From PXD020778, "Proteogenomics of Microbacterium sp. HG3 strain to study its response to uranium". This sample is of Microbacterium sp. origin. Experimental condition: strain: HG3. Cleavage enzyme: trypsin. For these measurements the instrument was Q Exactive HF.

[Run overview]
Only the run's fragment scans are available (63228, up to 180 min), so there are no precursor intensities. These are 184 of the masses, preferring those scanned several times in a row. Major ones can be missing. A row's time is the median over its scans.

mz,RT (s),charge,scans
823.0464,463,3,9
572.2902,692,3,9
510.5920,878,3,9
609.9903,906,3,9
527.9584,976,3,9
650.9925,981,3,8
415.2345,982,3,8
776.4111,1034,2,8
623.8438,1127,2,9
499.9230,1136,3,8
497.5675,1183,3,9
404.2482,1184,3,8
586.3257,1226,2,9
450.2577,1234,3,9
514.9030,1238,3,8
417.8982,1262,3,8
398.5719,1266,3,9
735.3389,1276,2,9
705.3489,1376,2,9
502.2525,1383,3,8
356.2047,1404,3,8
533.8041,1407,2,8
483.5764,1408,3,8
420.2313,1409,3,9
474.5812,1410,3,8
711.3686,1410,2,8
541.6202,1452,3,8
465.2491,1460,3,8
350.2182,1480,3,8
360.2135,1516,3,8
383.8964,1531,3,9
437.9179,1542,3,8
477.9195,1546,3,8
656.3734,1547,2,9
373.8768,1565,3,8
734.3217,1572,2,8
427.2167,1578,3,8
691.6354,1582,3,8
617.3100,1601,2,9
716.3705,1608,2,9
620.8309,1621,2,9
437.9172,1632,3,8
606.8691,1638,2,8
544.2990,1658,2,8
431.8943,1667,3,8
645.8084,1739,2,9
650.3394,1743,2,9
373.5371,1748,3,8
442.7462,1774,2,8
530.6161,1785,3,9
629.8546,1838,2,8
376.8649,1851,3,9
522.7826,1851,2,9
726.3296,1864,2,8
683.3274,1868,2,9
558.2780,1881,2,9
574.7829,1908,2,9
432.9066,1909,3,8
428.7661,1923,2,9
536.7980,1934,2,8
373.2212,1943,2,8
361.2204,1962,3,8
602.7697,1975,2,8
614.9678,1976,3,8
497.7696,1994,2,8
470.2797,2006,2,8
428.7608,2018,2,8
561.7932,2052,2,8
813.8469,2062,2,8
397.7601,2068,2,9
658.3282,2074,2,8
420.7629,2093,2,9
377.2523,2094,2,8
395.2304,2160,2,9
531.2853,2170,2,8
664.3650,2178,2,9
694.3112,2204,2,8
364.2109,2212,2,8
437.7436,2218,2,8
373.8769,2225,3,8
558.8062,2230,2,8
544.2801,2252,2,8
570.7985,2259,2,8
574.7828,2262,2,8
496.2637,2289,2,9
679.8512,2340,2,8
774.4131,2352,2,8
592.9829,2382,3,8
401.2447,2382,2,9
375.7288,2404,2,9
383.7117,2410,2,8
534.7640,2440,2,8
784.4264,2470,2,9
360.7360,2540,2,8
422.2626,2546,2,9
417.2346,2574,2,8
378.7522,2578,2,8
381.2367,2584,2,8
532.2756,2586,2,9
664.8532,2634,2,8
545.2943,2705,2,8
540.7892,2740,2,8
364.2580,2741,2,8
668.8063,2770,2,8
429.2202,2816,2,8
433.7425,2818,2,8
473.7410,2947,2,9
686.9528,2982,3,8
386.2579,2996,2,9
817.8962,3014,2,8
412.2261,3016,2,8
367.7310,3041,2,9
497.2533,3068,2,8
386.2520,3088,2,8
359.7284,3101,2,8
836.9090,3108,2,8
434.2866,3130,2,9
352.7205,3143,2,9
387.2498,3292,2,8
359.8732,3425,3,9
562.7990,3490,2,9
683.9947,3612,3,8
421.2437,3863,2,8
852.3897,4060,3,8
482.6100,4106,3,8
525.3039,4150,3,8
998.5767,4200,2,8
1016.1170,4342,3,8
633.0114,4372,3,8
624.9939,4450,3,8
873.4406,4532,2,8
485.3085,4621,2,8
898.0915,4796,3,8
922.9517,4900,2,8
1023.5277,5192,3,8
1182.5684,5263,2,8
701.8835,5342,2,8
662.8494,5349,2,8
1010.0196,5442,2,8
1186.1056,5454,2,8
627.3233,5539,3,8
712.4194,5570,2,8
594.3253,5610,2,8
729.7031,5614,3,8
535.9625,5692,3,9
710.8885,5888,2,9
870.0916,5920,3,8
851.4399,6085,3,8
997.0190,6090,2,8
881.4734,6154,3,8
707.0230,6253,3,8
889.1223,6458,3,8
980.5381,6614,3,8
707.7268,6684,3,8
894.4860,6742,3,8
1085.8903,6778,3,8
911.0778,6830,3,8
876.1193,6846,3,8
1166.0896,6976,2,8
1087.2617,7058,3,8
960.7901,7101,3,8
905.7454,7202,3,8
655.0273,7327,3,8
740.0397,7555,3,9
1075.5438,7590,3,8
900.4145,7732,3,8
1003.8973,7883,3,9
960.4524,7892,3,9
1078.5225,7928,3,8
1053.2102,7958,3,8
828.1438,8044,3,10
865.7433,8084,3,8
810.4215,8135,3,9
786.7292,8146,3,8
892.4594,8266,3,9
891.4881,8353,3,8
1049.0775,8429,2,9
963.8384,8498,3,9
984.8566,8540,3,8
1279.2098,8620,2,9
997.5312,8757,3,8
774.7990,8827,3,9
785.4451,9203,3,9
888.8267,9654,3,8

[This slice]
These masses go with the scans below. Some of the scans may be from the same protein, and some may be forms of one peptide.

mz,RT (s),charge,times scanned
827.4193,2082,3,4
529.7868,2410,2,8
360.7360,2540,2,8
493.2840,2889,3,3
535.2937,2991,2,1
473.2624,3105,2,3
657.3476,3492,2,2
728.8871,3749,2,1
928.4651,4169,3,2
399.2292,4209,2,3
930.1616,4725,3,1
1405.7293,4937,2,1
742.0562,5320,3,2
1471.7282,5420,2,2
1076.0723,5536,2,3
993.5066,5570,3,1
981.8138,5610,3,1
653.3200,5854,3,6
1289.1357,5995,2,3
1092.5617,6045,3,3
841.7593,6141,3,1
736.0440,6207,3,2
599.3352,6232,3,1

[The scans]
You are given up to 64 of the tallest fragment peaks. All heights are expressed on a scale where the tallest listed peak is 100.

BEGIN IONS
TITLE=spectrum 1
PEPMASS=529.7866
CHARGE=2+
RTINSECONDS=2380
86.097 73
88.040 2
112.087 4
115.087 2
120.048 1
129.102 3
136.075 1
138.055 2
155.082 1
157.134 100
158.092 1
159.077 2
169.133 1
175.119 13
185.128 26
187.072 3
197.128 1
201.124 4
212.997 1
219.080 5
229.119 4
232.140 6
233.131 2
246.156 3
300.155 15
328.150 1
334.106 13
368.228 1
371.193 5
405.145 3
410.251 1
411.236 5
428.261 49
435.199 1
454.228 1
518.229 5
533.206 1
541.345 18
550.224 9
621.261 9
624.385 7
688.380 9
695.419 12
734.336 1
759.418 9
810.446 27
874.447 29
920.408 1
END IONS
Ion assignments: 175.119 [y1 +R], 232.140 [y2 +G], 428.261 [y4 +PV], 541.345 [y5 +I], 688.380 [y6 +M(ox)], 759.418 [y7 +A], 874.447 [y8 +D], 185.128 [b2 +AI], 300.155 [b3 +D], 371.193 [b4 +A], 518.229 [b5 +M(ox)], 158.092 [y1-17], 410.251 [y4-18], 411.236 [y4-17], 624.385 [y6-64], 695.419 [y7-64], 810.446 [y8-64], 454.228 [b5-64], 157.134 [a2], 159.077 [int DA-28], 169.133 [int PV-28], 187.072 [int DA], 197.128 [int PV], 201.124 [int ID-28], 219.080 [int AM(ox)], 229.119 [int ID], 334.106 [int DAM(ox)], 86.097 [L/I immonium], 88.040 [D immonium], 112.087 [R-17 immonium]
Peptide: AIDAM(ox)IPVGR, probability 0.99
Source protein: F0F1 ATP synthase subunit alpha (atpA, A0ACD4B1R8, Microbacterium maritypicum)

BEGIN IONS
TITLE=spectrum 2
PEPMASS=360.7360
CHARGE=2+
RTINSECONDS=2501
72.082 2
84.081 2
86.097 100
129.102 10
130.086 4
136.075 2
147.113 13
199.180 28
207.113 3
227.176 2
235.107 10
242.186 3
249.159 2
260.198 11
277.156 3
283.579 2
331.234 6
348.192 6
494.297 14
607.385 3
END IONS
Ion assignments: none
Peptide: unassigned

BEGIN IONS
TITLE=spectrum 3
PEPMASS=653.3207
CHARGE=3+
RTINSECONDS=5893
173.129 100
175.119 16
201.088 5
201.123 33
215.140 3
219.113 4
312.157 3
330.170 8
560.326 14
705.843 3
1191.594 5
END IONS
Ion assignments: 175.119 [y1 +R], 560.326 [y5], 705.843 [y13^2+], 201.123 [b2 +SL], 312.157 [b3-18], 173.129 [a2], 201.088 [int EA], 219.113 [int AF]
Peptide: SLEAFAMFASDLDAASRR, probability 0.90
Source protein: F0F1 ATP synthase subunit alpha (atpA, A0ACD4B1R8, Microbacterium maritypicum)

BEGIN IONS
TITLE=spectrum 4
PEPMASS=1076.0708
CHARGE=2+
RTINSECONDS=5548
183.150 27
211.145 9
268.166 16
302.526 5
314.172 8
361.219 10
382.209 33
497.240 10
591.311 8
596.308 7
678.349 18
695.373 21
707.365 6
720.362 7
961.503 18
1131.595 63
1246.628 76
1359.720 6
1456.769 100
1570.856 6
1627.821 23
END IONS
Ion assignments: 361.219 [y3 +SVR], 591.311 [y5 +TE], 720.362 [y6 +E], 961.503 [y9 +GAI], 1131.595 [y11 +GL], 1246.628 [y12 +D], 1359.720 [y13 +I], 1456.769 [y14 +P], 1627.821 [y16 +GN], 314.172 [b3 +VVD], 695.373 [b7], 678.349 [b7-17], 183.150 [int PL-28], 211.145 [int PL], 268.166 [int PLG], 382.209 [int PLGN]
Peptide: VVDPLGNPIDGLGAIETESVR, probability 0.99
Source protein: F0F1 ATP synthase subunit alpha (atpA, A0ACD4B1R8, Microbacterium maritypicum)

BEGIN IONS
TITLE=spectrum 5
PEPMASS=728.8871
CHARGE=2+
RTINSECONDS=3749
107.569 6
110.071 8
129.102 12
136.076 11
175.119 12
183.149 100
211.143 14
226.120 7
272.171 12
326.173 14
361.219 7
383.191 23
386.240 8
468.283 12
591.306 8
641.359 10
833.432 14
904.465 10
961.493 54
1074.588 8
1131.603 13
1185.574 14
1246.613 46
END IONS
Against scan 4, the neutral mass is about 694.37 Da lighter. The peaks in common include that scan's y3, y5, y9, y11 and y12.
Ion assignments: 175.119 [y1 +R], 361.219 [y3 +SV], 591.306 [y5 +TE], 833.432 [y7 +IE], 904.465 [y8 +A], 961.493 [y9 +G], 1074.588 [y10 +L], 1131.603 [y11 +G], 1246.613 [y12 +D], 211.143 [b2 +PI], 326.173 [b3 +D], 383.191 [b4 +G], 183.149 [a2]
Peptide: PIDGLGAIETESVR, probability 0.99
Source protein: F0F1 ATP synthase subunit alpha (atpA, A0ACD4B1R8, Microbacterium maritypicum)

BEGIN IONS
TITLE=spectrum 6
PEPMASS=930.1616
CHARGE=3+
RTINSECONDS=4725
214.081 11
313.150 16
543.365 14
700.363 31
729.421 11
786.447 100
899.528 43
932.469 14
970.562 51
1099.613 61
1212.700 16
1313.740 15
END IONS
Ion assignments: 543.365 [y5], 729.421 [y7 +AD], 786.447 [y8 +G], 899.528 [y9 +I], 970.562 [y10 +A], 1099.613 [y11 +E], 1212.700 [y12 +L], 1313.740 [y13 +T], 932.469 [b10], 214.081 [b3-18], 313.150 [b4-18]
Peptide: GSSVSKGESLKDTAQTLEAIGADAVVVR, probability 0.90
Source protein: Aspartate carbamoyltransferase catalytic subunit (NMQ05_08820, A0ACD4BAG2, Microbacterium maritypicum)

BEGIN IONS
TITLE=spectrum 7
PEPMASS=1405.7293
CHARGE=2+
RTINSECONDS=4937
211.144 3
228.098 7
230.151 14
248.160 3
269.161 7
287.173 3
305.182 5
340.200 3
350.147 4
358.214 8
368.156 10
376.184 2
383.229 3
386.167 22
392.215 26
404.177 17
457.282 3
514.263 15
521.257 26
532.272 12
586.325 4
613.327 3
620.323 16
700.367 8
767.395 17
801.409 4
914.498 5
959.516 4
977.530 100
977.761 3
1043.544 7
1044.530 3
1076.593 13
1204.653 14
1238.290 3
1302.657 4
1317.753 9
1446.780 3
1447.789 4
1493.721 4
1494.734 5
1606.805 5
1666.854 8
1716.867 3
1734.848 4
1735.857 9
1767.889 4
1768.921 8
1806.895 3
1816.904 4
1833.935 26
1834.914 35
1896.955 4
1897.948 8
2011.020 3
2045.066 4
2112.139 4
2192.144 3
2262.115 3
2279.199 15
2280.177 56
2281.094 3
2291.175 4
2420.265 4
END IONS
Ion assignments: 248.160 [y2 +TK], 305.182 [y3 +G], 392.215 [y4 +S], 521.257 [y5 +E], 620.323 [y6 +V], 767.395 [y7 +F], 977.530 [y9 +PL], 1076.593 [y10 +V], 1204.653 [y11 +Q], 1317.753 [y12 +I], 1446.780 [y13 +E], 1666.854 [y15 +GY], 1767.889 [y16 +T], 1896.955 [y17 +E], 2279.199 [y21], 404.177 [b5], 532.272 [b6 +K], 700.367 [b8 +PA], 801.409 [b9 +T], 914.498 [b10 +L], 1043.544 [b11 +E], 1493.721 [b15], 1606.805 [b16 +I], 1734.848 [b17 +Q], 1833.935 [b18 +V], 230.151 [y2-18], 287.173 [y3-18], 959.516 [y9-18], 2262.115 [y21-17], 228.098 [b3-18], 386.167 [b5-18], 514.263 [b6-18], 1716.867 [b17-18], 1816.904 [b18-17], 376.184 [a5], 211.144 [int PL], 358.214 [int PLF], 383.229 [int PATL], 457.282 [int VPLF], 586.325 [int PLFVE], 1447.789 [y13 M+1], 1494.734 [b15 M+1]
Peptide: SSAGTKPATLETGYEIQVPLFVESGTK, probability 0.99

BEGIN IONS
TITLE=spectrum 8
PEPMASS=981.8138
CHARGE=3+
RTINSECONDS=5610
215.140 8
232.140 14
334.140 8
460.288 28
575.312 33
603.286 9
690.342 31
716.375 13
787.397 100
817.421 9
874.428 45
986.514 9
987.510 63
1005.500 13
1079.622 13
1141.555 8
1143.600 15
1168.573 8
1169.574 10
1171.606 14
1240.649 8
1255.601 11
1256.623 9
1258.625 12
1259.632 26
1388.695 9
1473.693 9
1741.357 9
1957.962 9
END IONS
Ion assignments: 460.288 [y4], 575.312 [y5 +D], 690.342 [y6 +N(deam)], 787.397 [y7 +P], 874.428 [y8 +S], 987.510 [y9 +L], 1143.600 [y11 +GV], 1258.625 [y12 +D], 603.286 [b5], 716.375 [b6 +L], 817.421 [b7 +T], 1005.500 [b9 +ST], 1168.573 [b10 +Y], 1255.601 [b11 +S], 215.140 [int LT], 1169.574 [b10 M+1]
Peptide: RMDSLLTSTYSSETLDGVLSPN(deam)DTLAR, probability 0.50; else RMDSILTSTYSSETLDGVLSPN(deam)DTLAR, probability 0.50
Mass alone cannot separate the I and L versions.

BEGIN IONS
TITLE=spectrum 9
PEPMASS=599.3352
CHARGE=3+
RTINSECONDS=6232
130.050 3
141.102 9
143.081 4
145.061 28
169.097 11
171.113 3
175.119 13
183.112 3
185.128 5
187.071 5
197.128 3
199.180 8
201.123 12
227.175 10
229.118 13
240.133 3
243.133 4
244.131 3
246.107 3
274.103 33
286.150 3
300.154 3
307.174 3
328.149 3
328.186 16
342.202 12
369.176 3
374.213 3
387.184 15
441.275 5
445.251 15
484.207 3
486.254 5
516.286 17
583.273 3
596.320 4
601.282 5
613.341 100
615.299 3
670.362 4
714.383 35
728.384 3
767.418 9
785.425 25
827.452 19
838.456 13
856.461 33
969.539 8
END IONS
Ion assignments: 175.119 [y1 +R], 374.213 [y3 +AQ], 445.251 [y4 +A], 516.286 [y5 +A], 613.341 [y6 +P], 307.174 [y6^2+], 714.383 [y7 +T], 785.425 [y8 +A], 856.461 [y9 +A], 969.539 [y10 +I], 145.061 [b2 +SG], 274.103 [b3 +E], 387.184 [b4 +L], 486.254 [b5 +V], 601.282 [b6 +D], 827.452 [b8 +IL], 286.150 [y2-17], 596.320 [y6-17], 767.418 [y8-18], 838.456 [y9-18], 369.176 [b4-18], 583.273 [b6-18], 246.107 [a3], 141.102 [int PA-28], 143.081 [int AA], 169.097 [int PA], 185.128 [int IA], 187.071 [int GE], 199.180 [int IL-28], 201.123 [int DI-28], 227.175 [int IL], 229.118 [int DI], 240.133 [int PAA], 243.133 [int EL], 244.131 [int AAT], 300.154 [int GEL], 328.186 [int LVD], 342.202 [int ELV]
Peptide: SGELVDILIAATPAAAQR, probability 0.99

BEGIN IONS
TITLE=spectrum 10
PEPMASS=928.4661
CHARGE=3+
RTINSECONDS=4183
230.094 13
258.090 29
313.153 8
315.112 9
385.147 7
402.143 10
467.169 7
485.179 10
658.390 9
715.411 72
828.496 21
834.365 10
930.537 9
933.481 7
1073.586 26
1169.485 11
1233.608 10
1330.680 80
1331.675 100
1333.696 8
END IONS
Ion assignments: none
Peptide: unidentified

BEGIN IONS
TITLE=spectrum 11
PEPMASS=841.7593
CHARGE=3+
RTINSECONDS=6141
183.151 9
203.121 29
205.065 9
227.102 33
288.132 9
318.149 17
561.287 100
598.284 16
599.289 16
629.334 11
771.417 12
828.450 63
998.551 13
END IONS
Ion assignments: 561.287 [y5], 771.417 [y7 +PI], 828.450 [y8 +G], 998.551 [y10 +GI], 318.149 [b3 +MVS], 203.121 [a2], 205.065 [int M(ox)G], 227.102 [int EP]
Peptide: MVSFAFAGVEPEIM(ox)GIGPIPSTEK, probability 0.40; else MVSFAFAGVQPEIM(ox)GIGPIPSTEK with an M+1 precursor, probability 0.15; else M(ox)VSFAFAGVEPEIMGIGPIPSTEK, probability 0.05; else none of these, probability 0.40
Source protein: acetyl-CoA C-acyltransferase (fadA_1, A0A4Y3QKL7, Microbacterium testaceum), if the peptide is right

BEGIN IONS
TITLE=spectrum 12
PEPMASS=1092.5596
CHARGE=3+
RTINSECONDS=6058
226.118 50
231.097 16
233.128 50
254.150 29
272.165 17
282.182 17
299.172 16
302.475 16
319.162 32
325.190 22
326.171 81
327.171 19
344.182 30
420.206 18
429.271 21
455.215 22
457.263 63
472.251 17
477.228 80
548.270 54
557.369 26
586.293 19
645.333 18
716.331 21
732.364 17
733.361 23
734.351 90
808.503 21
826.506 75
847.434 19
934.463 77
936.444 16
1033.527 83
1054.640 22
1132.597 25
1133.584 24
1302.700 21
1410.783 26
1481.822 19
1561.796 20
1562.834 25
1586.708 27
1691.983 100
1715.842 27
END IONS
Ion assignments: 319.162 [y3 +N(deam)GK], 420.206 [y4 +T], 477.228 [y5 +G], 548.270 [y6 +A], 734.351 [y7 +W], 847.434 [y8 +I], 934.463 [y9 +S], 1033.527 [y10 +V], 1132.597 [y11 +V], 344.182 [b3 +LTE], 457.263 [b4 +L], 826.506 [b7 +LKQ], 1561.796 [b13], 716.331 [y7-18], 326.171 [b3-18], 808.503 [b7-18], 429.271 [a4], 226.118 [int QP], 231.097 [int TE], 455.215 [int PVEE]
Peptide: LTELLKQPQYSPYPVEEQVVSIWAGTN(deam)GK, probability 0.85; else none of these, probability 0.15
Source protein: F0F1 ATP synthase subunit alpha (atpA, A0ACD4B1R8, Microbacterium maritypicum)

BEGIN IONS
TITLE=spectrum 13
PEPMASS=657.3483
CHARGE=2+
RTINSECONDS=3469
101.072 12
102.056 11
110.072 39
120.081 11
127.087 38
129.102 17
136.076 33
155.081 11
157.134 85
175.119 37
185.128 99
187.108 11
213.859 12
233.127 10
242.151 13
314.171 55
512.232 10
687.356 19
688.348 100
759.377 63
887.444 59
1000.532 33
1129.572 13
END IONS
Ion assignments: 175.119 [y1 +R], 688.348 [y6], 759.377 [y7 +A], 887.444 [y8 +Q], 1000.532 [y9 +L], 1129.572 [y10 +E], 185.128 [b2 +AL], 314.171 [b3 +E], 157.134 [a2], 127.087 [int PG-28], 155.081 [int PG], 242.151 [int LQ], 101.072 [Q immonium], 102.056 [E immonium]
Peptide: ALELQAPGVMQ(deam)R, probability 0.95
Source protein: F0F1 ATP synthase subunit alpha (atpA, A0ACD4B1R8, Microbacterium maritypicum)

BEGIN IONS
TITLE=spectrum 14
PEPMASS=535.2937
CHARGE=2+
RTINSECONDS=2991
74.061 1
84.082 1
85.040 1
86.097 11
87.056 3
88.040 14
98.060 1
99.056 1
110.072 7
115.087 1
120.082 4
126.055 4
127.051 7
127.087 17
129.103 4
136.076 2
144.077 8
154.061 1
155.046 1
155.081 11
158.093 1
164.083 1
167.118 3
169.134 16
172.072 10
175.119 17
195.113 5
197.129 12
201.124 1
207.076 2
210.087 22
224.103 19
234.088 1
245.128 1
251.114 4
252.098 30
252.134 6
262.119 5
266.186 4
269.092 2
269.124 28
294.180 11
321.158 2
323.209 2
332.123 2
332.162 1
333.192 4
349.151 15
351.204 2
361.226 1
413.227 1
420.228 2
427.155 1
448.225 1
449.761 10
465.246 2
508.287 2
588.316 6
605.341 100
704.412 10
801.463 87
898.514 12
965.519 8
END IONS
Ion assignments: 175.119 [y1 +R], 508.287 [y4 +FSV], 605.341 [y5 +P], 704.412 [y6 +V], 801.463 [y7 +P], 898.514 [y8 +P], 449.761 [y8^2+], 172.072 [b2 +NG], 269.124 [b3 +P], 465.246 [b5 +PV], 158.093 [y1-17], 588.316 [y5-17], 154.061 [b2-18], 155.046 [b2-17], 251.114 [b3-18], 252.098 [b3-17], 349.151 [b4-17], 448.225 [b5-17], 87.056 [a1], 144.077 [a2], 127.087 [int GP-28], 155.081 [int GP], 167.118 [int PP-28], 169.134 [int PV-28], 195.113 [int PP], 197.129 [int PV], 245.128 [int PF], 252.134 [int GPP], 294.180 [int PPV], 332.162 [int PFS], 351.204 [int GPPV], 120.082 [F immonium]
Peptide: NGPPVPFSVR, probability 0.99

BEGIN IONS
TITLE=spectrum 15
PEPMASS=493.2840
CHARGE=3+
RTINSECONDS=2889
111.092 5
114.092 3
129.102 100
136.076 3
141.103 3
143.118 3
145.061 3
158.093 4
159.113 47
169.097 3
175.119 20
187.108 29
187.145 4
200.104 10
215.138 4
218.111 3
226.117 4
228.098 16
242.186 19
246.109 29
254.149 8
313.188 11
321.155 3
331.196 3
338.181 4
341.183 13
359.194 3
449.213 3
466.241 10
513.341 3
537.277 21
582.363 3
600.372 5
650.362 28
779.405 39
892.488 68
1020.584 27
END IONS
Ion assignments: 175.119 [y1 +R], 338.181 [y2 +Y], 466.241 [y3 +Q], 537.277 [y4 +A], 650.362 [y5 +L], 779.405 [y6 +E], 892.488 [y7 +L], 1020.584 [y8 +K], 187.108 [b2 +VS], 158.093 [y1-17], 321.155 [y2-17], 449.213 [y3-17], 169.097 [b2-18], 226.117 [b3-18], 159.113 [a2], 145.061 [int SG], 187.145 [int TL-28], 200.104 [int AQ], 215.138 [int TL], 228.098 [int SGT-18], 242.186 [int LK], 246.109 [int SGT], 313.188 [int LAQ], 359.194 [int SGTL], 136.076 [Y immonium]
Peptide: VSGTLKLELAQYR, probability 0.99
Source protein: F0F1 ATP synthase subunit alpha (atpA, A0ACD4B1R8, Microbacterium maritypicum)

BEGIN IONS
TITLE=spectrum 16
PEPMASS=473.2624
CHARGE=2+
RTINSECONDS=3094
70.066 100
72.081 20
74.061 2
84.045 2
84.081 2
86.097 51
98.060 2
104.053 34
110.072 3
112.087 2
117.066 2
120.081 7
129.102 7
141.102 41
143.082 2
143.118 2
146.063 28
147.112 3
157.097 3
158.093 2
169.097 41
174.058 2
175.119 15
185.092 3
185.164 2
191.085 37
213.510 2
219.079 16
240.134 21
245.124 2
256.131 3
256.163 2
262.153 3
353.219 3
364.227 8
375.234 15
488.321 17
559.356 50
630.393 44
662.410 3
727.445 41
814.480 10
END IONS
Ion assignments: 175.119 [y1 +R], 262.153 [y2 +S], 375.234 [y3 +L], 488.321 [y4 +L], 559.356 [y5 +A], 630.393 [y6 +A], 727.445 [y7 +P], 364.227 [y7^2+], 814.480 [y8 +S], 219.079 [b2 +MS], 158.093 [y1-17], 245.124 [y2-17], 191.085 [a2], 141.102 [int PA-28], 143.082 [int AA], 157.097 [int SP-28], 169.097 [int PA], 185.092 [int SP], 240.134 [int PAA], 256.131 [int SPA], 353.219 [int PAAL], 70.066 [P immonium], 86.097 [L/I immonium], 104.053 [M immonium], 112.087 [R-17 immonium]
Peptide: MSPAALLSR, probability 0.99
Source protein: SURF1-like protein (F6W70_14265, A0A4Y4B9M0, Microbacterium maritypicum)

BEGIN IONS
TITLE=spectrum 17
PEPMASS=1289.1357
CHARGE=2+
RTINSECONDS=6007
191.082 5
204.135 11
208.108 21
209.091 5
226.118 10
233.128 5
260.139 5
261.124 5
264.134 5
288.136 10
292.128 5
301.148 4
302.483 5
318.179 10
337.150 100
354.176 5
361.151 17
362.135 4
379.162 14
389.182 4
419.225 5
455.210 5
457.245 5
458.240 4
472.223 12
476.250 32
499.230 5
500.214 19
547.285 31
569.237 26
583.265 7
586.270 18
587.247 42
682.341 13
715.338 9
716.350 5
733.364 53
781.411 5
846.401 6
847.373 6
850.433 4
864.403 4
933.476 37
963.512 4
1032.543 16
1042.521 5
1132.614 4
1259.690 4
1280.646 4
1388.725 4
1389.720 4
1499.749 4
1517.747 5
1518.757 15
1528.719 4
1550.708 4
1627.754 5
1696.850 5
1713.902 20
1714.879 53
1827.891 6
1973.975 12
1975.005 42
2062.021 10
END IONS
Ion assignments: 204.135 [y2 +GK], 318.179 [y3 +N], 419.225 [y4 +T], 476.250 [y5 +G], 547.285 [y6 +A], 733.364 [y7 +W], 933.476 [y9 +SI], 1032.543 [y10 +V], 1259.690 [y12 +QV], 1388.725 [y13 +E], 1517.747 [y14 +E], 1713.902 [y16 +PV], 1973.975 [y18 +PY], 226.118 [b2 +QP], 354.176 [b3 +Q], 864.403 [b7], 301.148 [y3-17], 458.240 [y5-18], 716.350 [y7-17], 1499.749 [y14-18], 1696.850 [y16-17], 208.108 [b2-18], 209.091 [b2-17], 337.150 [b3-17], 499.230 [b4-18], 500.214 [b4-17], 586.270 [b5-18], 587.247 [b5-17], 847.373 [b7-17], 1528.719 [b13-17], 1627.754 [b14-17], 1827.891 [b16-17], 1280.646 [prec-17^2+], 233.128 [int PY-28], 261.124 [int PY], 264.134 [int QY-28], 292.128 [int QY], 361.151 [int QYS-18], 379.162 [int QYS], 389.182 [int PQY], 457.245 [int PYPV], 682.341 [int PVEEQV], 1389.720 [y13 M+1]
Peptide: QPQYSPYPVEEQVVSIWAGTNGK, probability 0.99
Source protein: F0F1 ATP synthase subunit alpha (atpA, A0ACD4B1R8, Microbacterium maritypicum)

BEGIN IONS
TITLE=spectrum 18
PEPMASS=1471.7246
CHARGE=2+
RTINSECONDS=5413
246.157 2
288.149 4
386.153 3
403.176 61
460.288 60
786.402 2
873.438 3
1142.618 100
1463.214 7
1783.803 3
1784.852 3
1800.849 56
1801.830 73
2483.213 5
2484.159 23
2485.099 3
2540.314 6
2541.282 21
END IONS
Ion assignments: 246.157 [y2 +AR], 460.288 [y4 +TL], 873.438 [y8], 1142.618 [y11 +GVL], 288.149 [b2 +RM], 403.176 [b3 +D], 1800.849 [b16], 386.153 [b3-17], 1783.803 [b16-17], 1463.214 [prec-17^2+]
Peptide: RMDSLLTSTYSSETLDGVLSPNDTLAR, probability 0.45; else RMDSILTSTYSSETLDGVLSPNDTLAR, probability 0.45
Mass alone cannot separate the I and L versions.

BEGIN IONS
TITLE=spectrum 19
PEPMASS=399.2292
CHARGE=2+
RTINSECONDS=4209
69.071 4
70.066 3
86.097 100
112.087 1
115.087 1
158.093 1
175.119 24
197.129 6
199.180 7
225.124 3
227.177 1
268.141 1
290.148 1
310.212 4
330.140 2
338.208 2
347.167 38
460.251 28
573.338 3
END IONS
Ion assignments: 175.119 [y1 +R], 290.148 [y2 +D], 347.167 [y3 +G], 460.251 [y4 +I], 573.338 [y5 +I], 225.124 [b2 +(pyro)-QL], 338.208 [b3 +I], 158.093 [y1-17], 330.140 [y3-17], 197.129 [a2], 310.212 [a3], 199.180 [int LI-28], 227.177 [int LI], 86.097 [L/I immonium], 112.087 [R-17 immonium]
Peptide: (pyro)-QLIIGDR, probability 0.99
Source protein: F0F1 ATP synthase subunit alpha (atpA, A0ACD4B1R8, Microbacterium maritypicum)

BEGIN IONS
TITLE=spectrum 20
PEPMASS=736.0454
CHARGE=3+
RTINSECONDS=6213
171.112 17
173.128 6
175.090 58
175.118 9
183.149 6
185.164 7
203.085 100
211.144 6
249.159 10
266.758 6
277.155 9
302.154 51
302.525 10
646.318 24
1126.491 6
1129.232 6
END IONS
Ion assignments: 646.318 [y6], 203.085 [b2 +MA], 302.154 [b3 +V], 175.090 [a2], 171.112 [int AV], 249.159 [int LY-28], 277.155 [int LY]
Peptide: MAVLYLLLAGERDDERGGDL, probability 0.60; else none of these, probability 0.40
Source protein: Aspartate carbamoyltransferase catalytic subunit (NMQ05_08820, A0ACD4BAG2, Microbacterium maritypicum), if the peptide is right

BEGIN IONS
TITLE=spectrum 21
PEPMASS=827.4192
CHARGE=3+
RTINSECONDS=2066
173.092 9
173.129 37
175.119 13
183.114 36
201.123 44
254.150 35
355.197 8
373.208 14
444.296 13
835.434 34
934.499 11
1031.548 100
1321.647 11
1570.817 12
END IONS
Ion assignments: 175.119 [y1 +R], 444.296 [y4 +AVV], 835.434 [y7 +EFD], 934.499 [y8 +V], 1031.548 [y9 +P], 1570.817 [y14], 201.123 [b2 +VT], 373.208 [b4 +AT], 1321.647 [b13], 183.114 [b2-18], 254.150 [b3-18], 355.197 [b4-18], 173.129 [a2], 173.092 [int TA]
Peptide: VTATPSEHSPEGKQPVEFDAVVR, probability 0.90

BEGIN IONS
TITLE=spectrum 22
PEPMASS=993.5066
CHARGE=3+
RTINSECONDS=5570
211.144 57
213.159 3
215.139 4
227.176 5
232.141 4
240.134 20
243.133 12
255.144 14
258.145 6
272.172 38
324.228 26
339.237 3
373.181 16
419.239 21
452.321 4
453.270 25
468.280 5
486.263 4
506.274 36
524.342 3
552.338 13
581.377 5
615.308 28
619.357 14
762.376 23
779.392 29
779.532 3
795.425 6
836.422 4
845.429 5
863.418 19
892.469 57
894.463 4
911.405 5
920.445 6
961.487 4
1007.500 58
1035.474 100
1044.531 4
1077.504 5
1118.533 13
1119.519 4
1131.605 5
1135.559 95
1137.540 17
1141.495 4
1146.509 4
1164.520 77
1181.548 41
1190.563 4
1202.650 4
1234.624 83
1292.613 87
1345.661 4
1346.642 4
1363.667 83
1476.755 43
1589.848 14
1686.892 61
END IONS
Ion assignments: 272.172 [y2 +PR], 419.239 [y3 +F], 506.274 [y4 +S], 619.357 [y5 +I], 779.392 [y6 +C(cam)], 892.469 [y7 +L], 1007.500 [y8 +D], 1135.559 [y9 +Q], 1234.624 [y10 +V], 1363.667 [y11 +E], 1476.755 [y12 +L], 1589.848 [y13 +L], 795.425 [y13^2+], 1686.892 [y14 +P], 373.181 [b3 +TDR], 486.263 [b4 +L], 615.308 [b5 +E], 762.376 [b6 +F], 863.418 [b7 +T], 920.445 [b8 +G], 1035.474 [b9 +D], 1164.520 [b10 +E], 1292.613 [b11 +K], 255.144 [y2-17], 1118.533 [y9-17], 1345.661 [y11-18], 1346.642 [y11-17], 845.429 [b7-18], 1146.509 [b10-18], 211.144 [int PL], 215.139 [int LE-28], 227.176 [int LL], 240.134 [int EK-18], 243.133 [int LE], 258.145 [int EK], 324.228 [int PLL], 339.237 [int KPL], 452.321 [int KPLL], 453.270 [int PLLE], 468.280 [int EKPL], 552.338 [int PLLEV]
Peptide: TDRLEFTGDEKPLLEVQDLC(cam)ISFPR, probability 0.99

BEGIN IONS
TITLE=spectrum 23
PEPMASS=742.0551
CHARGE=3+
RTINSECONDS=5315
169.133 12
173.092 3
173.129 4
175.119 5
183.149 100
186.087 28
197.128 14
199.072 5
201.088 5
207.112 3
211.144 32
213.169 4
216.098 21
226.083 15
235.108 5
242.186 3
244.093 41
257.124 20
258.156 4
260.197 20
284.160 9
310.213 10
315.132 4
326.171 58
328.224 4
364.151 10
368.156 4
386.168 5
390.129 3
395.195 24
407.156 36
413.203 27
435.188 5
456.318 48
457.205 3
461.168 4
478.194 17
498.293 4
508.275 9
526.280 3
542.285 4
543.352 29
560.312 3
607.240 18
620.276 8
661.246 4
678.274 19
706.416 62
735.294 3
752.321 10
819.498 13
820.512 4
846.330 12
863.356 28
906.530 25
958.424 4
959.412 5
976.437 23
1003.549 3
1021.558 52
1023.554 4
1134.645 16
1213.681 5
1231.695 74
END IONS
Ion assignments: none
Peptide: no peptide assigned

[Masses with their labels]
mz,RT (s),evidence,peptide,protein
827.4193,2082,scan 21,VTATPSEHSPEGKQPVEFDAVVR,-
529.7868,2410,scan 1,AIDAM(ox)IPVGR,atpA
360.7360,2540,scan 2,unlabelled,-
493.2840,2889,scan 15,VSGTLKLELAQYR,atpA
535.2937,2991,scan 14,NGPPVPFSVR,-
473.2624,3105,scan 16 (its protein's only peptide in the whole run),MSPAALLSR,SURF1-like protein (A0A4Y4B9M0) (rests on one peptide)
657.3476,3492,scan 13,ALELQAPGVMQ(deam)R,atpA
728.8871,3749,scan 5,PIDGLGAIETESVR,atpA
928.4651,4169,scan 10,unlabelled,-
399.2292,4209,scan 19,(pyro)-QLIIGDR,atpA
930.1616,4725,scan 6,GSSVSKGESLKDTAQTLEAIGADAVVVR,Aspartate carbamoyltransferase catalytic subunit (A0ACD4BAG2)
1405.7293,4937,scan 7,SSAGTKPATLETGYEIQVPLFVESGTK,-
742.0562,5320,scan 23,unlabelled,-
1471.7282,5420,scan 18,RMDSLLTSTYSSETLDGVLSPNDTLAR (I or L uncertain),-
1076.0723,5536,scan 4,VVDPLGNPIDGLGAIETESVR,atpA
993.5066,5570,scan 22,TDRLEFTGDEKPLLEVQDLC(cam)ISFPR,-
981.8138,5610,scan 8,RMDSLLTSTYSSETLDGVLSPN(deam)DTLAR (I or L uncertain),-
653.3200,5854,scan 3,SLEAFAMFASDLDAASRR,atpA
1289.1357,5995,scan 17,QPQYSPYPVEEQVVSIWAGTNGK,atpA
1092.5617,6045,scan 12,LTELLKQPQYSPYPVEEQVVSIWAGTN(deam)GK,atpA
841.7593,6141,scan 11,MVSFAFAGVEPEIM(ox)GIGPIPSTEK (only a guess),"acetyl-CoA C-acyltransferase (A0A4Y3QKL7), if the peptide is right"
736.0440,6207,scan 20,MAVLYLLLAGERDDERGGDL (uncertain),"Aspartate carbamoyltransferase catalytic subunit (A0ACD4BAG2), if the peptide is right"
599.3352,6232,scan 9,SGELVDILIAATPAAAQR,-

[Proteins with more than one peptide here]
- Scans 1, 3, 4, 5, 12, 13, 15, 17 and 19: 9 peptides of F0F1 ATP synthase subunit alpha (atpA, A0ACD4B1R8, Microbacterium maritypicum). These scans cover residues 111-143, 156-165, 169-175, 390-420 and 428-456 of its 546 residues.